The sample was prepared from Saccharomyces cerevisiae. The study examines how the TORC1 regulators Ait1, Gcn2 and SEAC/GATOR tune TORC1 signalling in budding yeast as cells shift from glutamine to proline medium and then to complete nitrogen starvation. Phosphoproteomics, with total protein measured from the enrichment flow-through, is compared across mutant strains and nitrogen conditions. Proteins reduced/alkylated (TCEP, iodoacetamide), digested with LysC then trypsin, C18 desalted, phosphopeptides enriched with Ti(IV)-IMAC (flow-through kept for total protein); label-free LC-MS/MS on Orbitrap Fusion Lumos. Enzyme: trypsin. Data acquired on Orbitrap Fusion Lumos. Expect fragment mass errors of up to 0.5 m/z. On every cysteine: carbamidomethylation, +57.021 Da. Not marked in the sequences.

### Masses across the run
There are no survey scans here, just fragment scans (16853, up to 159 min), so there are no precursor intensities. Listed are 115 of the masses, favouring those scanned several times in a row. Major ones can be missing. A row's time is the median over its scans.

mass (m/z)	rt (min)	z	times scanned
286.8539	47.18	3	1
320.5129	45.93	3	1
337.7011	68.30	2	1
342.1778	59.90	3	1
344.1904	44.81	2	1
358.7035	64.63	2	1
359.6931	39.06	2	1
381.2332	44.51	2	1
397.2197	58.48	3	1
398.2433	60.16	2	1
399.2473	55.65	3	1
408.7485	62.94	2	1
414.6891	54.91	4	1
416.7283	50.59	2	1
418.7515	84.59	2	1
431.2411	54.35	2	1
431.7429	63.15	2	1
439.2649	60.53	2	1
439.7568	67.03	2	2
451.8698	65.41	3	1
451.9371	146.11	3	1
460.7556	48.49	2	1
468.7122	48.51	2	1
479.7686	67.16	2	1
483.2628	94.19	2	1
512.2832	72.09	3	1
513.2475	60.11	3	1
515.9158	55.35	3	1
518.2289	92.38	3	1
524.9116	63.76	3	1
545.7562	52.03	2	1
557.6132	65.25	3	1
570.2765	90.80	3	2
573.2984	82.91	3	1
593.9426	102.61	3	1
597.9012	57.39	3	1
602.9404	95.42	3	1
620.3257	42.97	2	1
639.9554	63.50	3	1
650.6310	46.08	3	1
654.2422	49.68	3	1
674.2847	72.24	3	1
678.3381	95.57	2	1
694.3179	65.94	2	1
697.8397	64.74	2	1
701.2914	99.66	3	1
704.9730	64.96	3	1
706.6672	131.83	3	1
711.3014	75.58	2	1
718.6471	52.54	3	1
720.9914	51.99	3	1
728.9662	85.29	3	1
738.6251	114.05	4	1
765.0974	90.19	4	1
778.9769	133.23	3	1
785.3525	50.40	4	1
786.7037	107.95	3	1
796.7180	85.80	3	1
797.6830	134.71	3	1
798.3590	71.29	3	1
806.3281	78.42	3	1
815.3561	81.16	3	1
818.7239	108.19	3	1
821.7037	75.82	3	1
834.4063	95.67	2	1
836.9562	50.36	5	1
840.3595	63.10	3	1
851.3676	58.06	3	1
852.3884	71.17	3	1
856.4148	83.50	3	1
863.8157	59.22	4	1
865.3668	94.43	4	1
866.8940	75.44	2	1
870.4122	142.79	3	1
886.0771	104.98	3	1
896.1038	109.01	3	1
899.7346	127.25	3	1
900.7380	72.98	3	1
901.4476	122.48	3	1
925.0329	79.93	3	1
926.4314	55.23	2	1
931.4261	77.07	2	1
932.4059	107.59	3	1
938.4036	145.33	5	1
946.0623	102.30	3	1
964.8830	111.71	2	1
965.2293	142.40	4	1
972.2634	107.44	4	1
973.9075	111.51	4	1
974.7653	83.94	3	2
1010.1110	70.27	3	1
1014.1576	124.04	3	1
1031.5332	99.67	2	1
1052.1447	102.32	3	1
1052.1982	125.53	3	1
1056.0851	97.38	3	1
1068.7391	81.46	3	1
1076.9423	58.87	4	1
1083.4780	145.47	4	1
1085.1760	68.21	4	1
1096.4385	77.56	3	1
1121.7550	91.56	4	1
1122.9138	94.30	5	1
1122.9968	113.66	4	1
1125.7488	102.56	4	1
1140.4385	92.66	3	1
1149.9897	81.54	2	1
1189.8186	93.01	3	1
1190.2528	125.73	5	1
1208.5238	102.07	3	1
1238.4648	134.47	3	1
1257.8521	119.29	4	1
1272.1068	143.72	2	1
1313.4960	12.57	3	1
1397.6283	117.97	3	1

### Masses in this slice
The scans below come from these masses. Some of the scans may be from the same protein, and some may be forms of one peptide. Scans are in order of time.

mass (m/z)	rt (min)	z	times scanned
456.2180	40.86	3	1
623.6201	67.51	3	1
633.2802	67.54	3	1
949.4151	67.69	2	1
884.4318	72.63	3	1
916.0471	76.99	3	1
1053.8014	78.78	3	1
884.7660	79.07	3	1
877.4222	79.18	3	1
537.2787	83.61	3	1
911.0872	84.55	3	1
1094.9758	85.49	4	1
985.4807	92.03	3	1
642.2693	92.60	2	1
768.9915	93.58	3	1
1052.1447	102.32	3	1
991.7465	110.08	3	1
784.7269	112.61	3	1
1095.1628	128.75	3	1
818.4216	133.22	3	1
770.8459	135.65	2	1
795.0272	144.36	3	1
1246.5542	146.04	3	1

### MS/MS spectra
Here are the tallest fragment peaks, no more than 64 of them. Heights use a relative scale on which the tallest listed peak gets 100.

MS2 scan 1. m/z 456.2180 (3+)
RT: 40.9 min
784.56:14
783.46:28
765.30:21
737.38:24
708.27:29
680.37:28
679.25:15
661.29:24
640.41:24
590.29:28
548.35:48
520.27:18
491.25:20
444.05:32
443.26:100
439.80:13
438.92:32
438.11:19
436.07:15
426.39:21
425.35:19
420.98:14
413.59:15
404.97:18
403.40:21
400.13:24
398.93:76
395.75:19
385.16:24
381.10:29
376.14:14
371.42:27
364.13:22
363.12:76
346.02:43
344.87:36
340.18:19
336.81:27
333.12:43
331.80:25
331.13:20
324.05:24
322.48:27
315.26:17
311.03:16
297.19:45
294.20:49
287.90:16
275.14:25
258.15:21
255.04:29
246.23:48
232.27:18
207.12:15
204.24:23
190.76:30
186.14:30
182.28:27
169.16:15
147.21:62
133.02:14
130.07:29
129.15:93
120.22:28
Hits: {"RHSQTS(ph)FPAQK": "45%", "RHSQT(ph)SFPAQK": "35%", "RHS(ph)QTSFPAQK": "15%"}
Source protein: CBK1 kinase activator protein MOB2 (MOB2, P43563)
Fragment matches, assuming the first:
147.21,y1
275.14,y2
346.02,y3
443.26,y4
590.29,y5
294.20,b2
381.10,b3
258.15,y2-NH3
363.12,b3-H2O
491.25,b4-H2O
340.18,b6-H3PO4^2+
129.15,a1 or y1-H2O
120.22,imm(F)
364.13,b3-H2O 13C

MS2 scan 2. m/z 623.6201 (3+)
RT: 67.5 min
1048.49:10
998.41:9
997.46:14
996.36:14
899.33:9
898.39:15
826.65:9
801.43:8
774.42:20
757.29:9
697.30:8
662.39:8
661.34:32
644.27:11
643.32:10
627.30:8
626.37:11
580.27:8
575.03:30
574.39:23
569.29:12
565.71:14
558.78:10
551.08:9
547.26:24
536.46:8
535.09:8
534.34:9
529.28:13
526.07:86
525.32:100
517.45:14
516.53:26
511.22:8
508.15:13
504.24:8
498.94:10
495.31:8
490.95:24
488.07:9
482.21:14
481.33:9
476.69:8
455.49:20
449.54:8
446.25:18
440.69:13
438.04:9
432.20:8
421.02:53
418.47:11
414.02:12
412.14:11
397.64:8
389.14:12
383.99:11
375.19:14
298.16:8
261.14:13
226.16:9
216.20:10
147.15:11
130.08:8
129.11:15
Hits: {"S(ph)QFHSQSNVLNTANNK": "60%", "SQFHS(ph)QSNVLNTANNK": "25%", "SQFHSQS(ph)NVLNTANNK": "10%"}
Source protein: Golgi SNAP receptor complex member 1 (GOS1, P38736)
Fragment matches, assuming the first:
147.15,y1
261.14,y2
375.19,y3
446.25,y4
547.26,y5
661.34,y6
774.42,y7
525.32,y14^3+
580.27,b4
996.36,b8
129.11,y1-H2O
643.32,y6-H2O
644.27,y6-NH3
482.21,b4-H3PO4
569.29,b5-H3PO4
697.30,b6-H3PO4
898.39,b8-H3PO4
997.46,b9-H3PO4
662.39,y6 13C
899.33,b8-H3PO4 13C
998.41,b9-H3PO4 13C

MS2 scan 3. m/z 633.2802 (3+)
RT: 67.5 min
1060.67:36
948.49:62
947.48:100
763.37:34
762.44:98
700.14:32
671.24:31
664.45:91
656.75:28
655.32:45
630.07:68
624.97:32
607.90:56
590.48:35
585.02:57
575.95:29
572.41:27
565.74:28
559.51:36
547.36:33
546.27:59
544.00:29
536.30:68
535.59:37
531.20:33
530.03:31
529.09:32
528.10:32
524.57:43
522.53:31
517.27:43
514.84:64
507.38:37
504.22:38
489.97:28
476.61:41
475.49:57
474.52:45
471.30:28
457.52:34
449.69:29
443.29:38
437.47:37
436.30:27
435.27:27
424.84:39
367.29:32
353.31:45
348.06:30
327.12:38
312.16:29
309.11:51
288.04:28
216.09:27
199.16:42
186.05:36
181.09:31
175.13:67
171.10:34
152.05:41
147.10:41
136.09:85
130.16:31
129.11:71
Hits: {"ESQGAS(ph)PTLGQSEAYHR": "90%", "ES(ph)QGASPTLGQSEAYHR": "5%"}
Source protein: J protein JJJ2 (JJJ2, P46997)
Fragment matches, assuming the first:
175.13,y1
312.16,y2
546.27,y4
762.44,y6
947.48,y8
474.52,y8^2+
1060.67,y9
630.07,y11^2+
572.41,y10-H2O^2+
136.09,imm(Y)
763.37,y6 13C
948.49,y8 13C

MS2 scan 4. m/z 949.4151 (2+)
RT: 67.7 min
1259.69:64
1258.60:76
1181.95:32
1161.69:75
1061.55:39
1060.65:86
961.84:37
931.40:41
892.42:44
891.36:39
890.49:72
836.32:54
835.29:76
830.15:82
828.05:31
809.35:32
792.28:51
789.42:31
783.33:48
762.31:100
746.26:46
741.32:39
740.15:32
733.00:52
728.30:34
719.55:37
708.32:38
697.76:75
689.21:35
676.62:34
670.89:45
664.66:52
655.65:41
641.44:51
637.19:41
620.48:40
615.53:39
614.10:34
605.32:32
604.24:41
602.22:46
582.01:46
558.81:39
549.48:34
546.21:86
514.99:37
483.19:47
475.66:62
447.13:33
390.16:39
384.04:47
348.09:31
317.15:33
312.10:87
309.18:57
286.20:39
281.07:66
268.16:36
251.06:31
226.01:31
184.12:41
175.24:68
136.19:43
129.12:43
The same neutral mass as scan 3, in a different charge state and at about the same time. Shared peaks include scan 3's y1, y2, y4, y6 and y9.
Hits: {"ESQGAS(ph)PTLGQSEAYHR": "95%"}
Source protein: J protein JJJ2 (JJJ2, P46997)
Fragment matches:
175.24,y1
312.10,y2
546.21,y4
762.31,y6
890.49,y7
1060.65,y9
1161.69,y10
1258.60,y11
317.15,a3
136.19,imm(Y)
891.36,y7 13C
1061.55,y9 13C
1259.69,y11 13C

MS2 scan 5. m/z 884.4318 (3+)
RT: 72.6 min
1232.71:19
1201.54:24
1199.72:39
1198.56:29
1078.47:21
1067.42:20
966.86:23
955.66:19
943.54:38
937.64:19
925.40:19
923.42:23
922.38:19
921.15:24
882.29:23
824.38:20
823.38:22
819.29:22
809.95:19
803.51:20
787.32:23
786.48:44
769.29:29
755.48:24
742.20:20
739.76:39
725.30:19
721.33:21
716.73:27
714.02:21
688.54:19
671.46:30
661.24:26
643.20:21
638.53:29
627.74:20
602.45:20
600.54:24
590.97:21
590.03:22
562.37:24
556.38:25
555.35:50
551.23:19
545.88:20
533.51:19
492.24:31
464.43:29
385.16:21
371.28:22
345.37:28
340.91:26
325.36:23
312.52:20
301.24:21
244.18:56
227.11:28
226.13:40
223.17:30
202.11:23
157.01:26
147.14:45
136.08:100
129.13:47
Hits: {"KQQPTGDSTPSGTATNSAVST(ph)PLTPK": "90%", "KQQPTGDSTPSGTATNSAVS(ph)TPLTPK": "10%"}
Source protein: CCR4-Not complex 3'-5'-exoribonuclease subunit Ccr4 (CCR4, P31384)
Fragment matches, assuming the first:
147.14,y1
244.18,y2
345.37,y3
555.35,y5
823.38,y7
385.16,b3
755.48,b7
943.54,b9
643.20,b13^2+
786.48,b16^2+
226.13,y2-H2O
714.02,y15-H3PO4^2+
925.40,b9-H2O
129.13,y1-H2O or b2^2+

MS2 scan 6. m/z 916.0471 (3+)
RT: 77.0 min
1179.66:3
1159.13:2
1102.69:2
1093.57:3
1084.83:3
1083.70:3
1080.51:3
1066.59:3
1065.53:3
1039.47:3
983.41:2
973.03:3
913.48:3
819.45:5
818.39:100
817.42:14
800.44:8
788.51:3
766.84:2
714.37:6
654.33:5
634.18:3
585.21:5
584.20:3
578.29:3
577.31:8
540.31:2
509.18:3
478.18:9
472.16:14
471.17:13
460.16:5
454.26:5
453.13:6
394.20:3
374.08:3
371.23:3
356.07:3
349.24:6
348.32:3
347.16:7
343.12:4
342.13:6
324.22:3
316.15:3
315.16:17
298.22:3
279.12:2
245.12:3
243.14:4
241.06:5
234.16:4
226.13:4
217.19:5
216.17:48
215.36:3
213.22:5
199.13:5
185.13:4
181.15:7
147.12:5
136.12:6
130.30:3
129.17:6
Hits: {"SQVIEEDYDDEQNTS(ph)AQHVESDK": "80%", "SQVIEEDYDDEQNT(ph)SAQHVESDK": "15%", "SQVIEEDY(ph)DDEQNTSAQHVESDK": "5%"}
Source protein: Cohesin subunit SCC3 (IRR1, P40541)
Fragment matches, assuming the first:
147.12,y1
349.24,y3
478.18,y4
577.31,y5
714.37,y6
913.48,y8
1080.51,y9
216.17,b2
315.16,b3
129.17,y1-H2O
245.12,y2-NH3
199.13,b2-NH3
136.12,imm(Y)
578.29,y5 13C

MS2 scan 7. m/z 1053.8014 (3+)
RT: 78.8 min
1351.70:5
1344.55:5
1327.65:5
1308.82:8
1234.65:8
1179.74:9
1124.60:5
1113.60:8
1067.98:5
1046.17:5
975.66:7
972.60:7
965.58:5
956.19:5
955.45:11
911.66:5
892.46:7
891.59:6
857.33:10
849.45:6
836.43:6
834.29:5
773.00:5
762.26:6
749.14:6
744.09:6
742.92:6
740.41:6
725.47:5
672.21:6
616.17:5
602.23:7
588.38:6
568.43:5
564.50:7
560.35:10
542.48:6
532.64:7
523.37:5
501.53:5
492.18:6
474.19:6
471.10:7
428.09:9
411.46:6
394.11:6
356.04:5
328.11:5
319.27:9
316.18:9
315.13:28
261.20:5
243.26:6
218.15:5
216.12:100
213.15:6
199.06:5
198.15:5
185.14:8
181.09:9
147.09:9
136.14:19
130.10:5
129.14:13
Hits: {"SQVIEEDYDDEQNTS(ph)AQHVESDKITAK": "40%", "SQVIEEDYDDEQNT(ph)SAQHVESDKITAK": "25%", "SQVIEEDYDDEQNTSAQHVES(ph)DKITAK": "10%", "SQVIEEDY(ph)DDEQNTSAQHVESDKITAK": "10%"}
Source protein: Cohesin subunit SCC3 (IRR1, P40541)
Fragment matches, assuming the first:
147.09,y1
218.15,y2
319.27,y3
560.35,y5
891.59,y8
1179.74,y20^2+
216.12,b2
315.13,b3
428.09,b4
129.14,y1-H2O
198.15,b2-H2O
136.14,imm(Y)

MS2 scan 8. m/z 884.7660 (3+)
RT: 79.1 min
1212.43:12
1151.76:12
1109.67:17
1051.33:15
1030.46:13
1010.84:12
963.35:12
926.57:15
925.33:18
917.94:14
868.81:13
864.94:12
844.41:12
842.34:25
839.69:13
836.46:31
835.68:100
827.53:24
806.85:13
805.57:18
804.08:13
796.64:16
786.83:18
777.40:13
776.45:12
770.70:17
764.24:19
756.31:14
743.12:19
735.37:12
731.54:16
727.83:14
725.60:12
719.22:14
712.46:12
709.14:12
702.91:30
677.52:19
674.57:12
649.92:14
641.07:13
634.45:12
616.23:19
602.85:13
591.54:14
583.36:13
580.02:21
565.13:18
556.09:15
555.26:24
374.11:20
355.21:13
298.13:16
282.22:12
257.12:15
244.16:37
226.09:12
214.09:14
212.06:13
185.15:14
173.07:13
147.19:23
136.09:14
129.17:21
Hits: {"KQQPTGDSTPSGTATNSAVST(ph)PLTPK isolated at M+1": "20%", "KQQPTGDST(ph)PSGTATNSAVSTPLTPK isolated at M+1": "15%", "KQQPTGDSTPSGTATNS(ph)AVSTPLTPK isolated at M+1": "10%", "KQQPTGDSTPSGTAT(ph)NSAVSTPLTPK isolated at M+1": "10%", "another sequence or form": "45%"}
Source protein: CCR4-Not complex 3'-5'-exoribonuclease subunit Ccr4 (CCR4, P31384), if the peptide is right
Fragment matches, assuming the first:
147.19,y1
244.16,y2
555.26,y5
806.85,y16^2+
257.12,b2
583.36,b5
842.34,b8
786.83,b16^2+
226.09,y2-H2O
925.33,b9-H2O
129.17,b2^2+ or y1-H2O

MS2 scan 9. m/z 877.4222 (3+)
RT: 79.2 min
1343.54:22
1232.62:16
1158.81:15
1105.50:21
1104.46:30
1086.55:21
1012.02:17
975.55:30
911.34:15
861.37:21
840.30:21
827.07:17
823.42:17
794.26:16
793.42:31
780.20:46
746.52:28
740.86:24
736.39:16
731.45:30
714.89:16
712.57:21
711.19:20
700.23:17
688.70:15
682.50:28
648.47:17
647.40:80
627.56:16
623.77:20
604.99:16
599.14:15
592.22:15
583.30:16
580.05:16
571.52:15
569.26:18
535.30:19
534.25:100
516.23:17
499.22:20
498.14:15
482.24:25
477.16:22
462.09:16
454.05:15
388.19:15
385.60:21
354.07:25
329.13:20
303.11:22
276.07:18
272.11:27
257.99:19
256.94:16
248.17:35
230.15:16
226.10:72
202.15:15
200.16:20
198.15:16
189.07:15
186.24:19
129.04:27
Hits: {"TSNVNSNLSQPQQQENDVIGNDTK": "99%"}
Source protein: Chromatin structure-remodeling complex subunit RSC4 (RSC4, Q02206)
Fragment matches:
248.17,y2
477.16,y4
534.25,y5
647.40,y6
746.52,y7
861.37,y8
975.55,y9
1104.46,y10
1232.62,y11
793.42,y14^2+
189.07,b2
303.11,b3
516.23,b5
129.04,y1-H2O
230.15,y2-H2O
1086.55,y10-H2O
498.14,b5-H2O
499.22,b5-NH3
700.23,b7-NH3 or b13^2+
535.30,y5 13C
648.47,y6 13C
1105.50,y10 13C

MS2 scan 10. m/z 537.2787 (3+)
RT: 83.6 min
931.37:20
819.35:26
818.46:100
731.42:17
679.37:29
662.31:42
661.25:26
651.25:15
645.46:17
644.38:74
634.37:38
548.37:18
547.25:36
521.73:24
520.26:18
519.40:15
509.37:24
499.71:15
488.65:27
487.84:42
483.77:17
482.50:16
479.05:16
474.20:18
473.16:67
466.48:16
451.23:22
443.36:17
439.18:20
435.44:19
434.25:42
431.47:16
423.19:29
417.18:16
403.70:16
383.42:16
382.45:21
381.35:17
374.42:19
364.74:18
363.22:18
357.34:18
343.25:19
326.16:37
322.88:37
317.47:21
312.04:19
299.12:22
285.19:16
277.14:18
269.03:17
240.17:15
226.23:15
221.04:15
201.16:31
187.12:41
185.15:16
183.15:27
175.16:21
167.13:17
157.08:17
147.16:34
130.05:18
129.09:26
Hits: {"QRS(ph)NIISSPLASTR": "99%"}
Source protein: Cyclin-dependent kinase inhibitor CIP1 (CIP1, Q02606)
Fragment matches:
175.16,y1
363.22,y3
434.25,y4
547.25,y5
644.38,y6
322.88,y6^2+
731.42,y7
818.46,y8
466.48,y9^2+
285.19,b2
679.37,b5
157.08,y1-H2O
417.18,y4-NH3
661.25,b5-H2O
662.31,b5-NH3
548.37,y5 13C
645.46,y6 13C
819.35,y8 13C

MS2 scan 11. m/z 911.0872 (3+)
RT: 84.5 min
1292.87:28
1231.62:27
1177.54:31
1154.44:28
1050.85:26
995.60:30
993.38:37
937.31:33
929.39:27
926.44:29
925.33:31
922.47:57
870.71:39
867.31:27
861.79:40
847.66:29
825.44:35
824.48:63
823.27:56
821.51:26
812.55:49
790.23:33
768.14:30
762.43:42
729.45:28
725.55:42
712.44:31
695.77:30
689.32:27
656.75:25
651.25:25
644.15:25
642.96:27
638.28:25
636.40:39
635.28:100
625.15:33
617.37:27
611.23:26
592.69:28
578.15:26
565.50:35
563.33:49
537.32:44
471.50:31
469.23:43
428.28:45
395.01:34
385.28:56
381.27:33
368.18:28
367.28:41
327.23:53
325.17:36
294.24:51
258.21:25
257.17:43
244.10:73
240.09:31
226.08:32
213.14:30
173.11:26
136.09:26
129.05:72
Hits: {"KQQPTGDSTPSGTAT(ph)NSAVSTPLT(ph)PK": "20%", "KQQPTGDSTPSGT(ph)ATNSAVSTPLT(ph)PK": "20%", "KQQPTGDSTPSGTATNS(ph)AVSTPLT(ph)PK": "15%", "KQQPTGDST(ph)PSGTATNSAVSTPLT(ph)PK": "15%", "another sequence or form": "30%"}
Source protein: CCR4-Not complex 3'-5'-exoribonuclease subunit Ccr4 (CCR4, P31384), if the peptide is right
Fragment matches, assuming the first:
244.10,y2
213.14,y3^2+
635.28,y5
823.27,y7
922.47,y8
993.38,y9
257.17,b2
385.28,b3
592.69,b12^2+
1154.44,b23^2+
226.08,y2-H2O
327.23,y3-H3PO4
537.32,y5-H3PO4
617.37,y5-H2O
638.28,y6-H3PO4
824.48,y8-H3PO4
129.05,y1-H2O or b2^2+
1292.87,b25^2+ or y25-H2O^2+
636.40,y5 13C
825.44,y8-H3PO4 13C

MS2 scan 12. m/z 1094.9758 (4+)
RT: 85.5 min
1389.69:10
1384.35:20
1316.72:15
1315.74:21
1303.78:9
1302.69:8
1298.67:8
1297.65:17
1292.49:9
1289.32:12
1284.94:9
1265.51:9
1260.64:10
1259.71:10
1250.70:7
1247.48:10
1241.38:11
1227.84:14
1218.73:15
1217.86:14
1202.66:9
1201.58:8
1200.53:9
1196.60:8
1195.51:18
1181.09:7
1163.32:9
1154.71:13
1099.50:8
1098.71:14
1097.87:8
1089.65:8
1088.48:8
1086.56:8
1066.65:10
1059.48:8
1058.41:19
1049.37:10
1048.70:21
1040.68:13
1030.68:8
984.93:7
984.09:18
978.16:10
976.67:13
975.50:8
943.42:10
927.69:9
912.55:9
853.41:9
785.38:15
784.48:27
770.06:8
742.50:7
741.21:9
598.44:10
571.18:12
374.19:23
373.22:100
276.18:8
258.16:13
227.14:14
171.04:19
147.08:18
Hits: {"IGSSADVIRADDDVS(ph)NNDEEVENGLDHGNSNDRNNADPEK": "75%", "IGSS(ph)ADVIRADDDVSNNDEEVENGLDHGNSNDRNNADPEK": "5%", "another sequence or form": "20%"}
Source protein: E3 ubiquitin-protein ligase TOM1 (TOM1, Q03280), if the peptide is right
Fragment matches, assuming the first:
147.08,y1
276.18,y2
373.22,y3
943.42,y8
1058.41,y9
784.48,y14^2+
984.09,y18^2+
1097.87,y20^2+
171.04,b2
258.16,b3
1200.53,b12
742.50,b15-H3PO4^2+
374.19,y3 13C
1059.48,y9 13C
1201.58,b12 13C

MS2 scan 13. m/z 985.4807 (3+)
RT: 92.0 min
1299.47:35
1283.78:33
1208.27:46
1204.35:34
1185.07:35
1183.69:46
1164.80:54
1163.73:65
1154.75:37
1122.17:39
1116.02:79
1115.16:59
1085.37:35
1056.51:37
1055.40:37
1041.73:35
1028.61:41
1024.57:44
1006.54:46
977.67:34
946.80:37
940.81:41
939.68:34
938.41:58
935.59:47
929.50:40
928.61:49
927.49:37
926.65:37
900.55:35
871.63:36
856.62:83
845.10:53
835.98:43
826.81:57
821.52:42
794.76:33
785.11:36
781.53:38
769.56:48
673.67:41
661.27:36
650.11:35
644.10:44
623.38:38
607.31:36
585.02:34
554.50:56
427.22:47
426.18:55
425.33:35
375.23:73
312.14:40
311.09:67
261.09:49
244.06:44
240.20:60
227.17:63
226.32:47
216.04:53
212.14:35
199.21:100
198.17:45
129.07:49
Hits: {"LISQAWETRSQFHSQS(ph)NVLNTANNK isolated at M+1": "45%", "LISQAWETRSQFHS(ph)QSNVLNTANNK isolated at M+1": "10%", "LISQAWETRSQFHSQSNVLNT(ph)ANNK isolated at M+1": "5%", "another sequence or form": "40%"}
Source protein: Golgi SNAP receptor complex member 1 (GOS1, P38736), if the peptide is right
Fragment matches, assuming the first:
261.09,y2
375.23,y3
661.27,y6
227.17,b2
900.55,b15^2+
1204.35,b20^2+
129.07,y1-H2O
199.21,a2

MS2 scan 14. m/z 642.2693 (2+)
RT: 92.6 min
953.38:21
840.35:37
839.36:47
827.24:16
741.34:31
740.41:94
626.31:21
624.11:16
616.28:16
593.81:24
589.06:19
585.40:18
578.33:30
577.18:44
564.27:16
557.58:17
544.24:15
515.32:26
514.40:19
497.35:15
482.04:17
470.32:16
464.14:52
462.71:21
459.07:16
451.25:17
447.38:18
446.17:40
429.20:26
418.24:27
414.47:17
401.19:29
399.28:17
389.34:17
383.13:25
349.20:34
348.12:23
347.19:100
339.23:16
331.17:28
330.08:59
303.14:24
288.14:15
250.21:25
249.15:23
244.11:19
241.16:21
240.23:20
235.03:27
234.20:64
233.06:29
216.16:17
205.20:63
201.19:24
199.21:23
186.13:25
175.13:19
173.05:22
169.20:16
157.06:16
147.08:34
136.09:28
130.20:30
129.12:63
Hits: {"S(ph)YNVYIDDSK": "98%"}
Source protein: Bud site selection protein 9 (BUD9, P53226)
Fragment matches:
147.08,y1
234.20,y2
349.20,y3
464.14,y4
577.18,y5
740.41,y6
839.36,y7
953.38,y8
544.24,b4
129.12,y1-H2O
216.16,y2-H2O
233.06,b2-H3PO4
347.19,b3-H3PO4
446.17,b4-H3PO4
303.14,a2
136.09,imm(Y)
741.34,y6 13C

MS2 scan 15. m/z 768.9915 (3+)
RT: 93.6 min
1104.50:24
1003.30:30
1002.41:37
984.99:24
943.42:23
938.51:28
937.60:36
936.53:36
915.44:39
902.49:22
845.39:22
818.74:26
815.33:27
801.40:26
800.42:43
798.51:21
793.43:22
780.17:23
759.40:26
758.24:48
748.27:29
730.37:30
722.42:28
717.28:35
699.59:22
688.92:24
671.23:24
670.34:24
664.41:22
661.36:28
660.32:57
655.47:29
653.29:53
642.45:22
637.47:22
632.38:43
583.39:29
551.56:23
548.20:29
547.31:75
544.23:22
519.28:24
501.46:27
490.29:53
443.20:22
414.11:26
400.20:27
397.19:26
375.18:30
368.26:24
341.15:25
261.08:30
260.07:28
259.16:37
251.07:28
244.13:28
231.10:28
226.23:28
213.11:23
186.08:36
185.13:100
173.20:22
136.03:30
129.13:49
Hits: {"RS(ph)SSFLGQGDSTSDFYDNNK": "55%", "RSSS(ph)FLGQGDSTSDFYDNNK": "25%", "RSS(ph)SFLGQGDSTSDFYDNNK": "15%"}
Source protein: AP-2 complex subunit mu (APM4, Q99186)
Fragment matches, assuming the first:
261.08,y2
375.18,y3
490.29,y4
653.29,y5
800.42,y6
915.44,y7
1002.41,y8
758.24,b6
815.33,b7
943.42,b8
244.13,y2-NH3
226.23,b2-H3PO4
400.20,b4-H3PO4
547.31,b5-H3PO4
660.32,b6-H3PO4
717.28,b7-H3PO4
845.39,b8-H3PO4
902.49,b9-H3PO4
1104.50,b11-H3PO4
730.37,a6
129.13,a1 or y1-H2O
136.03,imm(Y)
548.20,b5-H3PO4 13C
661.36,b6-H3PO4 13C
759.40,b6 13C
801.40,y6 13C
1003.30,y8 13C

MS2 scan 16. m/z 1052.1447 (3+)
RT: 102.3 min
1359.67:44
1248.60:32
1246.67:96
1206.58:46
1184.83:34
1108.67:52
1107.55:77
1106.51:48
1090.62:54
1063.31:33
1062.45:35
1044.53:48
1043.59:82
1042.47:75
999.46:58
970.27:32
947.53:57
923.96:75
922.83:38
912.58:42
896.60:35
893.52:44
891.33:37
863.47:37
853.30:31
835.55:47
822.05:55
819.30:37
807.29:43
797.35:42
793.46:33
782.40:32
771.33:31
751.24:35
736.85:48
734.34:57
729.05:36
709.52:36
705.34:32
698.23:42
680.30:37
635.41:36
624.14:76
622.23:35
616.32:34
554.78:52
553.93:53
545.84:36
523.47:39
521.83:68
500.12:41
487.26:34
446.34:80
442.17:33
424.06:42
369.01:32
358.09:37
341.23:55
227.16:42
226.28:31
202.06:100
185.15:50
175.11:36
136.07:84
Hits: {"SNNSPSDNNPNETVILIDS(ph)DKEEDASIR isolated at M+1": "90%"}
Source protein: E3 ubiquitin-protein ligase complex SLX5-SLX8 subunit SLX5 (SLX5, P32828)
Fragment matches:
175.11,y1
446.34,y4
819.30,y7
947.53,y8
1062.45,y9
202.06,b2
500.12,b5
1246.67,y11-H3PO4
1359.67,y12-H3PO4

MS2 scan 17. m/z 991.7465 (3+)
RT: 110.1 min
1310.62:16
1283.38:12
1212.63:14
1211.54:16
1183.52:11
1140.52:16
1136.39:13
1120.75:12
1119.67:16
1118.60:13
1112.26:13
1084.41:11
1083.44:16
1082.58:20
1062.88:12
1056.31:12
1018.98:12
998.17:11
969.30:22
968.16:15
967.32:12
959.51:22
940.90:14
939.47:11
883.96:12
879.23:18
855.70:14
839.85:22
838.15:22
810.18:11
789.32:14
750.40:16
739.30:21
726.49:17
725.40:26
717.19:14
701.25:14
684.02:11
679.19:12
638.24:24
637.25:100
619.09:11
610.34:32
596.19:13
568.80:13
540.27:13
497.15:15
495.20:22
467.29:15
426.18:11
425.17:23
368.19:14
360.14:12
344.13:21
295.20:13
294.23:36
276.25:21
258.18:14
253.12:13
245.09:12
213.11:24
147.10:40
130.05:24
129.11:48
Hits: {"IEDHDEVEDEVDES(ph)DKEEIPDMFK isolated at M+1": "99%"}
Source protein: E3 ubiquitin-protein ligase TOM1 (TOM1, Q03280)
Fragment matches:
147.10,y1
294.23,y2
425.17,y3
213.11,y3^2+
540.27,y4
637.25,y5
750.40,y6
879.23,y7
1136.39,y9
568.80,y9^2+
495.20,b4
610.34,b5
739.30,b6
967.32,b8
1082.58,b9
1211.54,b10
1310.62,b11
1112.26,b18^2+
129.11,y1-H2O
276.25,y2-H2O
1118.60,y9-H2O
725.40,y12-H3PO4^2+
1018.98,y17-H3PO4^2+
1062.88,b18-H3PO4^2+
1183.52,a10
1119.67,b19-H3PO4^2+ or y9-NH3
638.24,y5 13C
1083.44,b9 13C
1212.63,b10 13C

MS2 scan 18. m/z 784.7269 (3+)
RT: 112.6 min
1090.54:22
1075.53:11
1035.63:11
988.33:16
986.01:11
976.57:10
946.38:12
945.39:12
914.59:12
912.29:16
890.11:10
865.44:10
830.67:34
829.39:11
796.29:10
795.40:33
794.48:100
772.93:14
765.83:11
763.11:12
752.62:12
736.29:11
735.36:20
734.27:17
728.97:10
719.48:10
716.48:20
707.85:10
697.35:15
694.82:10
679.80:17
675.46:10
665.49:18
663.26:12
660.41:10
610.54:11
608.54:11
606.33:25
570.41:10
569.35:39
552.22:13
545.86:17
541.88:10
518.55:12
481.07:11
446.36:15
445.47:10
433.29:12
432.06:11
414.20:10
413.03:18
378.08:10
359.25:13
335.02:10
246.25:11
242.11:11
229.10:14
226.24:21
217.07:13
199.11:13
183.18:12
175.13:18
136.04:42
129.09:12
Hits: {"NRN(deam)GSS(ph)QYISELQPQPILAR": "75%", "N(deam)RNGSS(ph)QYISELQPQPILAR": "10%", "another sequence or form": "15%"}
Source protein: Cyclin-dependent kinase inhibitor CIP1 (CIP1, Q02606)
Fragment matches, assuming the first:
175.13,y1
246.25,y2
359.25,y3
569.35,y5
794.48,y7
1035.63,y9
518.55,y9^2+
912.29,y15^2+
988.33,b8
229.10,y2-NH3
1090.54,b10-H3PO4
545.86,b10-H3PO4^2+
610.54,b11-H3PO4^2+
697.35,y6 or b6
136.04,imm(Y)
570.41,y5 13C
795.40,y7 13C

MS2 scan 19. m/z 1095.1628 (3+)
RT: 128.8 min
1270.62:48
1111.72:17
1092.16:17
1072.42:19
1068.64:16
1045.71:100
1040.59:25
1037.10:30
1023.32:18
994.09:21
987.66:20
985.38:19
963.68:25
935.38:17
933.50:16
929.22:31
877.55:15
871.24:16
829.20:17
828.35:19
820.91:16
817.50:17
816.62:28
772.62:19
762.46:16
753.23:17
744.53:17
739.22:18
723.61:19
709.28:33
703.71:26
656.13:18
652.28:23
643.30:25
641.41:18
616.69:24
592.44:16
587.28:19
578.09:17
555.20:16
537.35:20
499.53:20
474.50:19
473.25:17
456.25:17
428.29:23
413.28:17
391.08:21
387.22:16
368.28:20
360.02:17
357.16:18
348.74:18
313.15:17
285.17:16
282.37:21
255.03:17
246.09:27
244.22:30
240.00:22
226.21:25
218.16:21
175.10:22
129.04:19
Hits: {"NMGGLLDSPDGNDVLSSSSS(ph)PTSSAGELHFPK": "40%", "NMGGLLDS(ph)PDGNDVLSSSSSPTSSAGELHFPK": "15%", "NMGGLLDSPDGNDVLSSS(ph)SSPTSSAGELHFPK": "10%", "NMGGLLDSPDGNDVLSS(ph)SSSPTSSAGELHFPK": "10%", "another sequence or form": "25%"}
Source protein: AP-2 complex subunit mu (APM4, Q99186), if the peptide is right
Fragment matches, assuming the first:
244.22,y2
391.08,y3
641.41,y5
985.38,y9
1072.42,y10
1270.62,y12
246.09,b2
360.02,b4
473.25,b5
129.04,y1-H2O
226.21,y2-H2O
285.17,b3-H2O
456.25,b5-NH3
218.16,a2

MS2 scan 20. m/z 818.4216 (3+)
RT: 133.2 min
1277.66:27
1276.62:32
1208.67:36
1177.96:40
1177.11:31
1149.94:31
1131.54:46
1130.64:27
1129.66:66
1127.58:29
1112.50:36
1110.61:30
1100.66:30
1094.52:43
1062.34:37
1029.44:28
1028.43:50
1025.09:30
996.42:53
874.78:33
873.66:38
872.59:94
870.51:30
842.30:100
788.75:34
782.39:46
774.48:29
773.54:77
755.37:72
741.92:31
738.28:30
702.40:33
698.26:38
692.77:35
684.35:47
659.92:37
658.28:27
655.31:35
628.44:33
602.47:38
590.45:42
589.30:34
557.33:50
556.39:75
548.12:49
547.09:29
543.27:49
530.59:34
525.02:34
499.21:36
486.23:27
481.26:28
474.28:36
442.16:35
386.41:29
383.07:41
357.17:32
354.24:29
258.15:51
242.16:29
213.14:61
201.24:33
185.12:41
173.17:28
Hits: {"RTQS(ph)TQENSLQEVVAIDTLLK": "70%", "RTQST(ph)QENSLQEVVAIDTLLK": "25%"}
Source protein: Protein SRL3 (SRL3, P36167)
Fragment matches, assuming the first:
474.28,y4
589.30,y5
702.40,y6
773.54,y7
872.59,y8
486.23,y9^2+
1100.66,y10
258.15,b2
386.41,b3
782.39,b6
1112.50,b9
741.92,b12^2+
242.16,y2-H2O
684.35,b6-H3PO4
1127.58,b10-H3PO4
628.44,b11-H3PO4^2+
774.48,y7 13C
873.66,y8 13C

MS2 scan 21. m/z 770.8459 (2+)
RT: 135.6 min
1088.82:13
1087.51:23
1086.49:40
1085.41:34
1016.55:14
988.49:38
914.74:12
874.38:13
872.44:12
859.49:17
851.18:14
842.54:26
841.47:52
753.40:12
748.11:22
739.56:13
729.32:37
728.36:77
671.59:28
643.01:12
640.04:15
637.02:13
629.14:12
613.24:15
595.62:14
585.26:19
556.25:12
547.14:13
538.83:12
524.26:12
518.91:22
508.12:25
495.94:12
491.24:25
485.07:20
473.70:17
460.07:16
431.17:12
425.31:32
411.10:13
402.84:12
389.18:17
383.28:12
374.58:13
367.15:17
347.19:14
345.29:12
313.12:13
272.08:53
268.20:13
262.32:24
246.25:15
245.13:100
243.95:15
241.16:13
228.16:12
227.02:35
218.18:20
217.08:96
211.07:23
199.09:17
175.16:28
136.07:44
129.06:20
Hits: {"EDLPFIGYT(ph)YSR": "90%", "EDLPFIGYTYS(ph)R": "10%"}
Source protein: Serine/threonine-protein kinase CBK1 (CBK1, P53894)
Fragment matches, assuming the first:
175.16,y1
262.32,y2
425.31,y3
1086.49,y8
245.13,b2
728.36,y6-H3PO4
841.47,y7-H3PO4
988.49,y8-H3PO4
227.02,b2-H2O
217.08,a2
136.07,imm(Y)
729.32,y6-H3PO4 13C
842.54,y7-H3PO4 13C
1087.51,y8 13C

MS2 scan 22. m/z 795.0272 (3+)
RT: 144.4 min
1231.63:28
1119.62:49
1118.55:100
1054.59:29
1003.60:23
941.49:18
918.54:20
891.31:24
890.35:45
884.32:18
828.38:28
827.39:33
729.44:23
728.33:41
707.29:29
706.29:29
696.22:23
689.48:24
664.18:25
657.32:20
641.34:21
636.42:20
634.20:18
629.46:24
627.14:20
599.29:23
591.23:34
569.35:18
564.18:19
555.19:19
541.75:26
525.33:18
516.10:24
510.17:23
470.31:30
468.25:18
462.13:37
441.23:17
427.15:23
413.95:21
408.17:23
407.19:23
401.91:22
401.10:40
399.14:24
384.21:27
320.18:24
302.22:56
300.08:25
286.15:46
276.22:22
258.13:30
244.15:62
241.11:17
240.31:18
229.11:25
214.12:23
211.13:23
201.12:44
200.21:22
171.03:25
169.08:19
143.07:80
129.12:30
Hits: {"AVDLAEEVNLIDLS(ph)DDEGEEK": "99%"}
Source protein: GTPase-activating protein GYP2 (MDR1, P53258)
Fragment matches:
276.22,y2
462.13,y4
591.23,y5
706.29,y6
171.03,b2
286.15,b3
399.14,b4
470.31,b5
599.29,b6
728.33,b7
827.39,b8
941.49,b9
129.12,y1-H2O
890.35,y8-H3PO4
689.48,b13-H2O^2+
143.07,a2
258.13,a3
1054.59,b10 or b19^2+
729.44,b7 13C
891.31,y8-H3PO4 13C

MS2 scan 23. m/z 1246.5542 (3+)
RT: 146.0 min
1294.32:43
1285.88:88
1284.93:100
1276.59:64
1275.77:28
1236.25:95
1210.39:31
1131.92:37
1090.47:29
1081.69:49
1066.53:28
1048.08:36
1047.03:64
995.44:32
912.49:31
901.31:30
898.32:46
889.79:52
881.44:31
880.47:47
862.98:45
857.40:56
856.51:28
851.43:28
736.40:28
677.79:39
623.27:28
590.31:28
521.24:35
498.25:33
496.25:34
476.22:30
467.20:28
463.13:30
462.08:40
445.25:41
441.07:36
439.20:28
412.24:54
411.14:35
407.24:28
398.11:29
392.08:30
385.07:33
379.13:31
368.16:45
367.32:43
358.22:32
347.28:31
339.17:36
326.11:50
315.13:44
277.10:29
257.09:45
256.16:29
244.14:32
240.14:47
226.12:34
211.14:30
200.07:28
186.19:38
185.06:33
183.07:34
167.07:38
Hits: {"NAEM(ox)FPS(ph)PTPPLVS(ph)PTAVIEEENDDSVREFSR isolated at M+1": "65%", "NAEM(ox)FPSPT(ph)PPLVS(ph)PTAVIEEENDDSVREFSR isolated at M+1": "10%", "NAEM(ox)FPS(ph)PT(ph)PPLVSPTAVIEEENDDSVREFSR isolated at M+1": "10%"}
Source protein: Protein SRL3 (SRL3, P36167)
Fragment matches, assuming the first:
880.47,y7
995.44,y8
1047.03,y18^2+
857.40,y22^3+
186.19,b2
315.13,b3
462.08,b4
851.43,y22-H2O^3+ or y22-NH3^3+
1284.93,y22^2+ or y23-H3PO4^2+
881.44,y7 13C

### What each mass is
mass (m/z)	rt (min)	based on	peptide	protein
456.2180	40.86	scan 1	RHSQTS(ph)FPAQK (site uncertain)	MOB2
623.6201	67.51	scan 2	S(ph)QFHSQSNVLNTANNK (site uncertain)	GOS1
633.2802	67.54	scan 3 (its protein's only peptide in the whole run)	ESQGAS(ph)PTLGQSEAYHR (site uncertain)	JJJ2 (rests on one peptide)
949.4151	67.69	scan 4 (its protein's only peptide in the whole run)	ESQGAS(ph)PTLGQSEAYHR	JJJ2 (rests on one peptide)
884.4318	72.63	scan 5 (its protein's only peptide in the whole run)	KQQPTGDSTPSGTATNSAVST(ph)PLTPK (site uncertain)	CCR4 (rests on one peptide)
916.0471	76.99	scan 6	SQVIEEDYDDEQNTS(ph)AQHVESDK (site uncertain)	IRR1
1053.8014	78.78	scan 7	SQVIEEDYDDEQNTS(ph)AQHVESDKITAK (site uncertain)	IRR1
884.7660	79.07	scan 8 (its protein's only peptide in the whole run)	KQQPTGDSTPSGTATNSAVST(ph)PLTPK isolated at M+1 (only a guess)	CCR4, if the peptide is right (rests on one peptide)
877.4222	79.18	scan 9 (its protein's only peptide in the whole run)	TSNVNSNLSQPQQQENDVIGNDTK	RSC4 (rests on one peptide)
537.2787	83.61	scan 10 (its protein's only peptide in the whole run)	QRS(ph)NIISSPLASTR	CIP1 (rests on one peptide)
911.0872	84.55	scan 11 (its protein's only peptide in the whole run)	KQQPTGDSTPSGTAT(ph)NSAVSTPLT(ph)PK (only a guess)	CCR4, if the peptide is right (rests on one peptide)
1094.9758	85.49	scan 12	IGSSADVIRADDDVS(ph)NNDEEVENGLDHGNSNDRNNADPEK (uncertain)	TOM1, if the peptide is right
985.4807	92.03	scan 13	LISQAWETRSQFHSQS(ph)NVLNTANNK isolated at M+1 (only a guess)	GOS1, if the peptide is right
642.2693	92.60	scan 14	S(ph)YNVYIDDSK	BUD9
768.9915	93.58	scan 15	RS(ph)SSFLGQGDSTSDFYDNNK (site uncertain)	APM4
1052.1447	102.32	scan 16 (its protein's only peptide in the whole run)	SNNSPSDNNPNETVILIDS(ph)DKEEDASIR isolated at M+1	SLX5 (rests on one peptide)
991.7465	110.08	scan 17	IEDHDEVEDEVDES(ph)DKEEIPDMFK isolated at M+1	TOM1
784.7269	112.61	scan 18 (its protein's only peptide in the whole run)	NRN(deam)GSS(ph)QYISELQPQPILAR (uncertain)	CIP1 (rests on one peptide)
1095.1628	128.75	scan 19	NMGGLLDSPDGNDVLSSSSS(ph)PTSSAGELHFPK (only a guess)	APM4, if the peptide is right
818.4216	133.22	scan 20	RTQS(ph)TQENSLQEVVAIDTLLK (site uncertain)	SRL3
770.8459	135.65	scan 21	EDLPFIGYT(ph)YSR (site uncertain)	CBK1
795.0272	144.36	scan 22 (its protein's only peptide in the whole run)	AVDLAEEVNLIDLS(ph)DDEGEEK	MDR1 (rests on one peptide)
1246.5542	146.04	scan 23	NAEM(ox)FPS(ph)PTPPLVS(ph)PTAVIEEENDDSVREFSR isolated at M+1 (site uncertain)	SRL3

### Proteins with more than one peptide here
- Scans 6 and 7: 2 peptides of Cohesin subunit SCC3 (IRR1, P40541). These scans cover residues 14-40 of its 1150 residues.
- Scans 10 and 18: 2 peptides of Cyclin-dependent kinase inhibitor CIP1 (CIP1, Q02606). These scans cover residues 283-302 and 338-351 of its 381 residues.
- Scans 20 and 23: 2 peptides of Protein SRL3 (SRL3, P36167). These scans cover residues 92-123 and 221-241 of its 246 residues.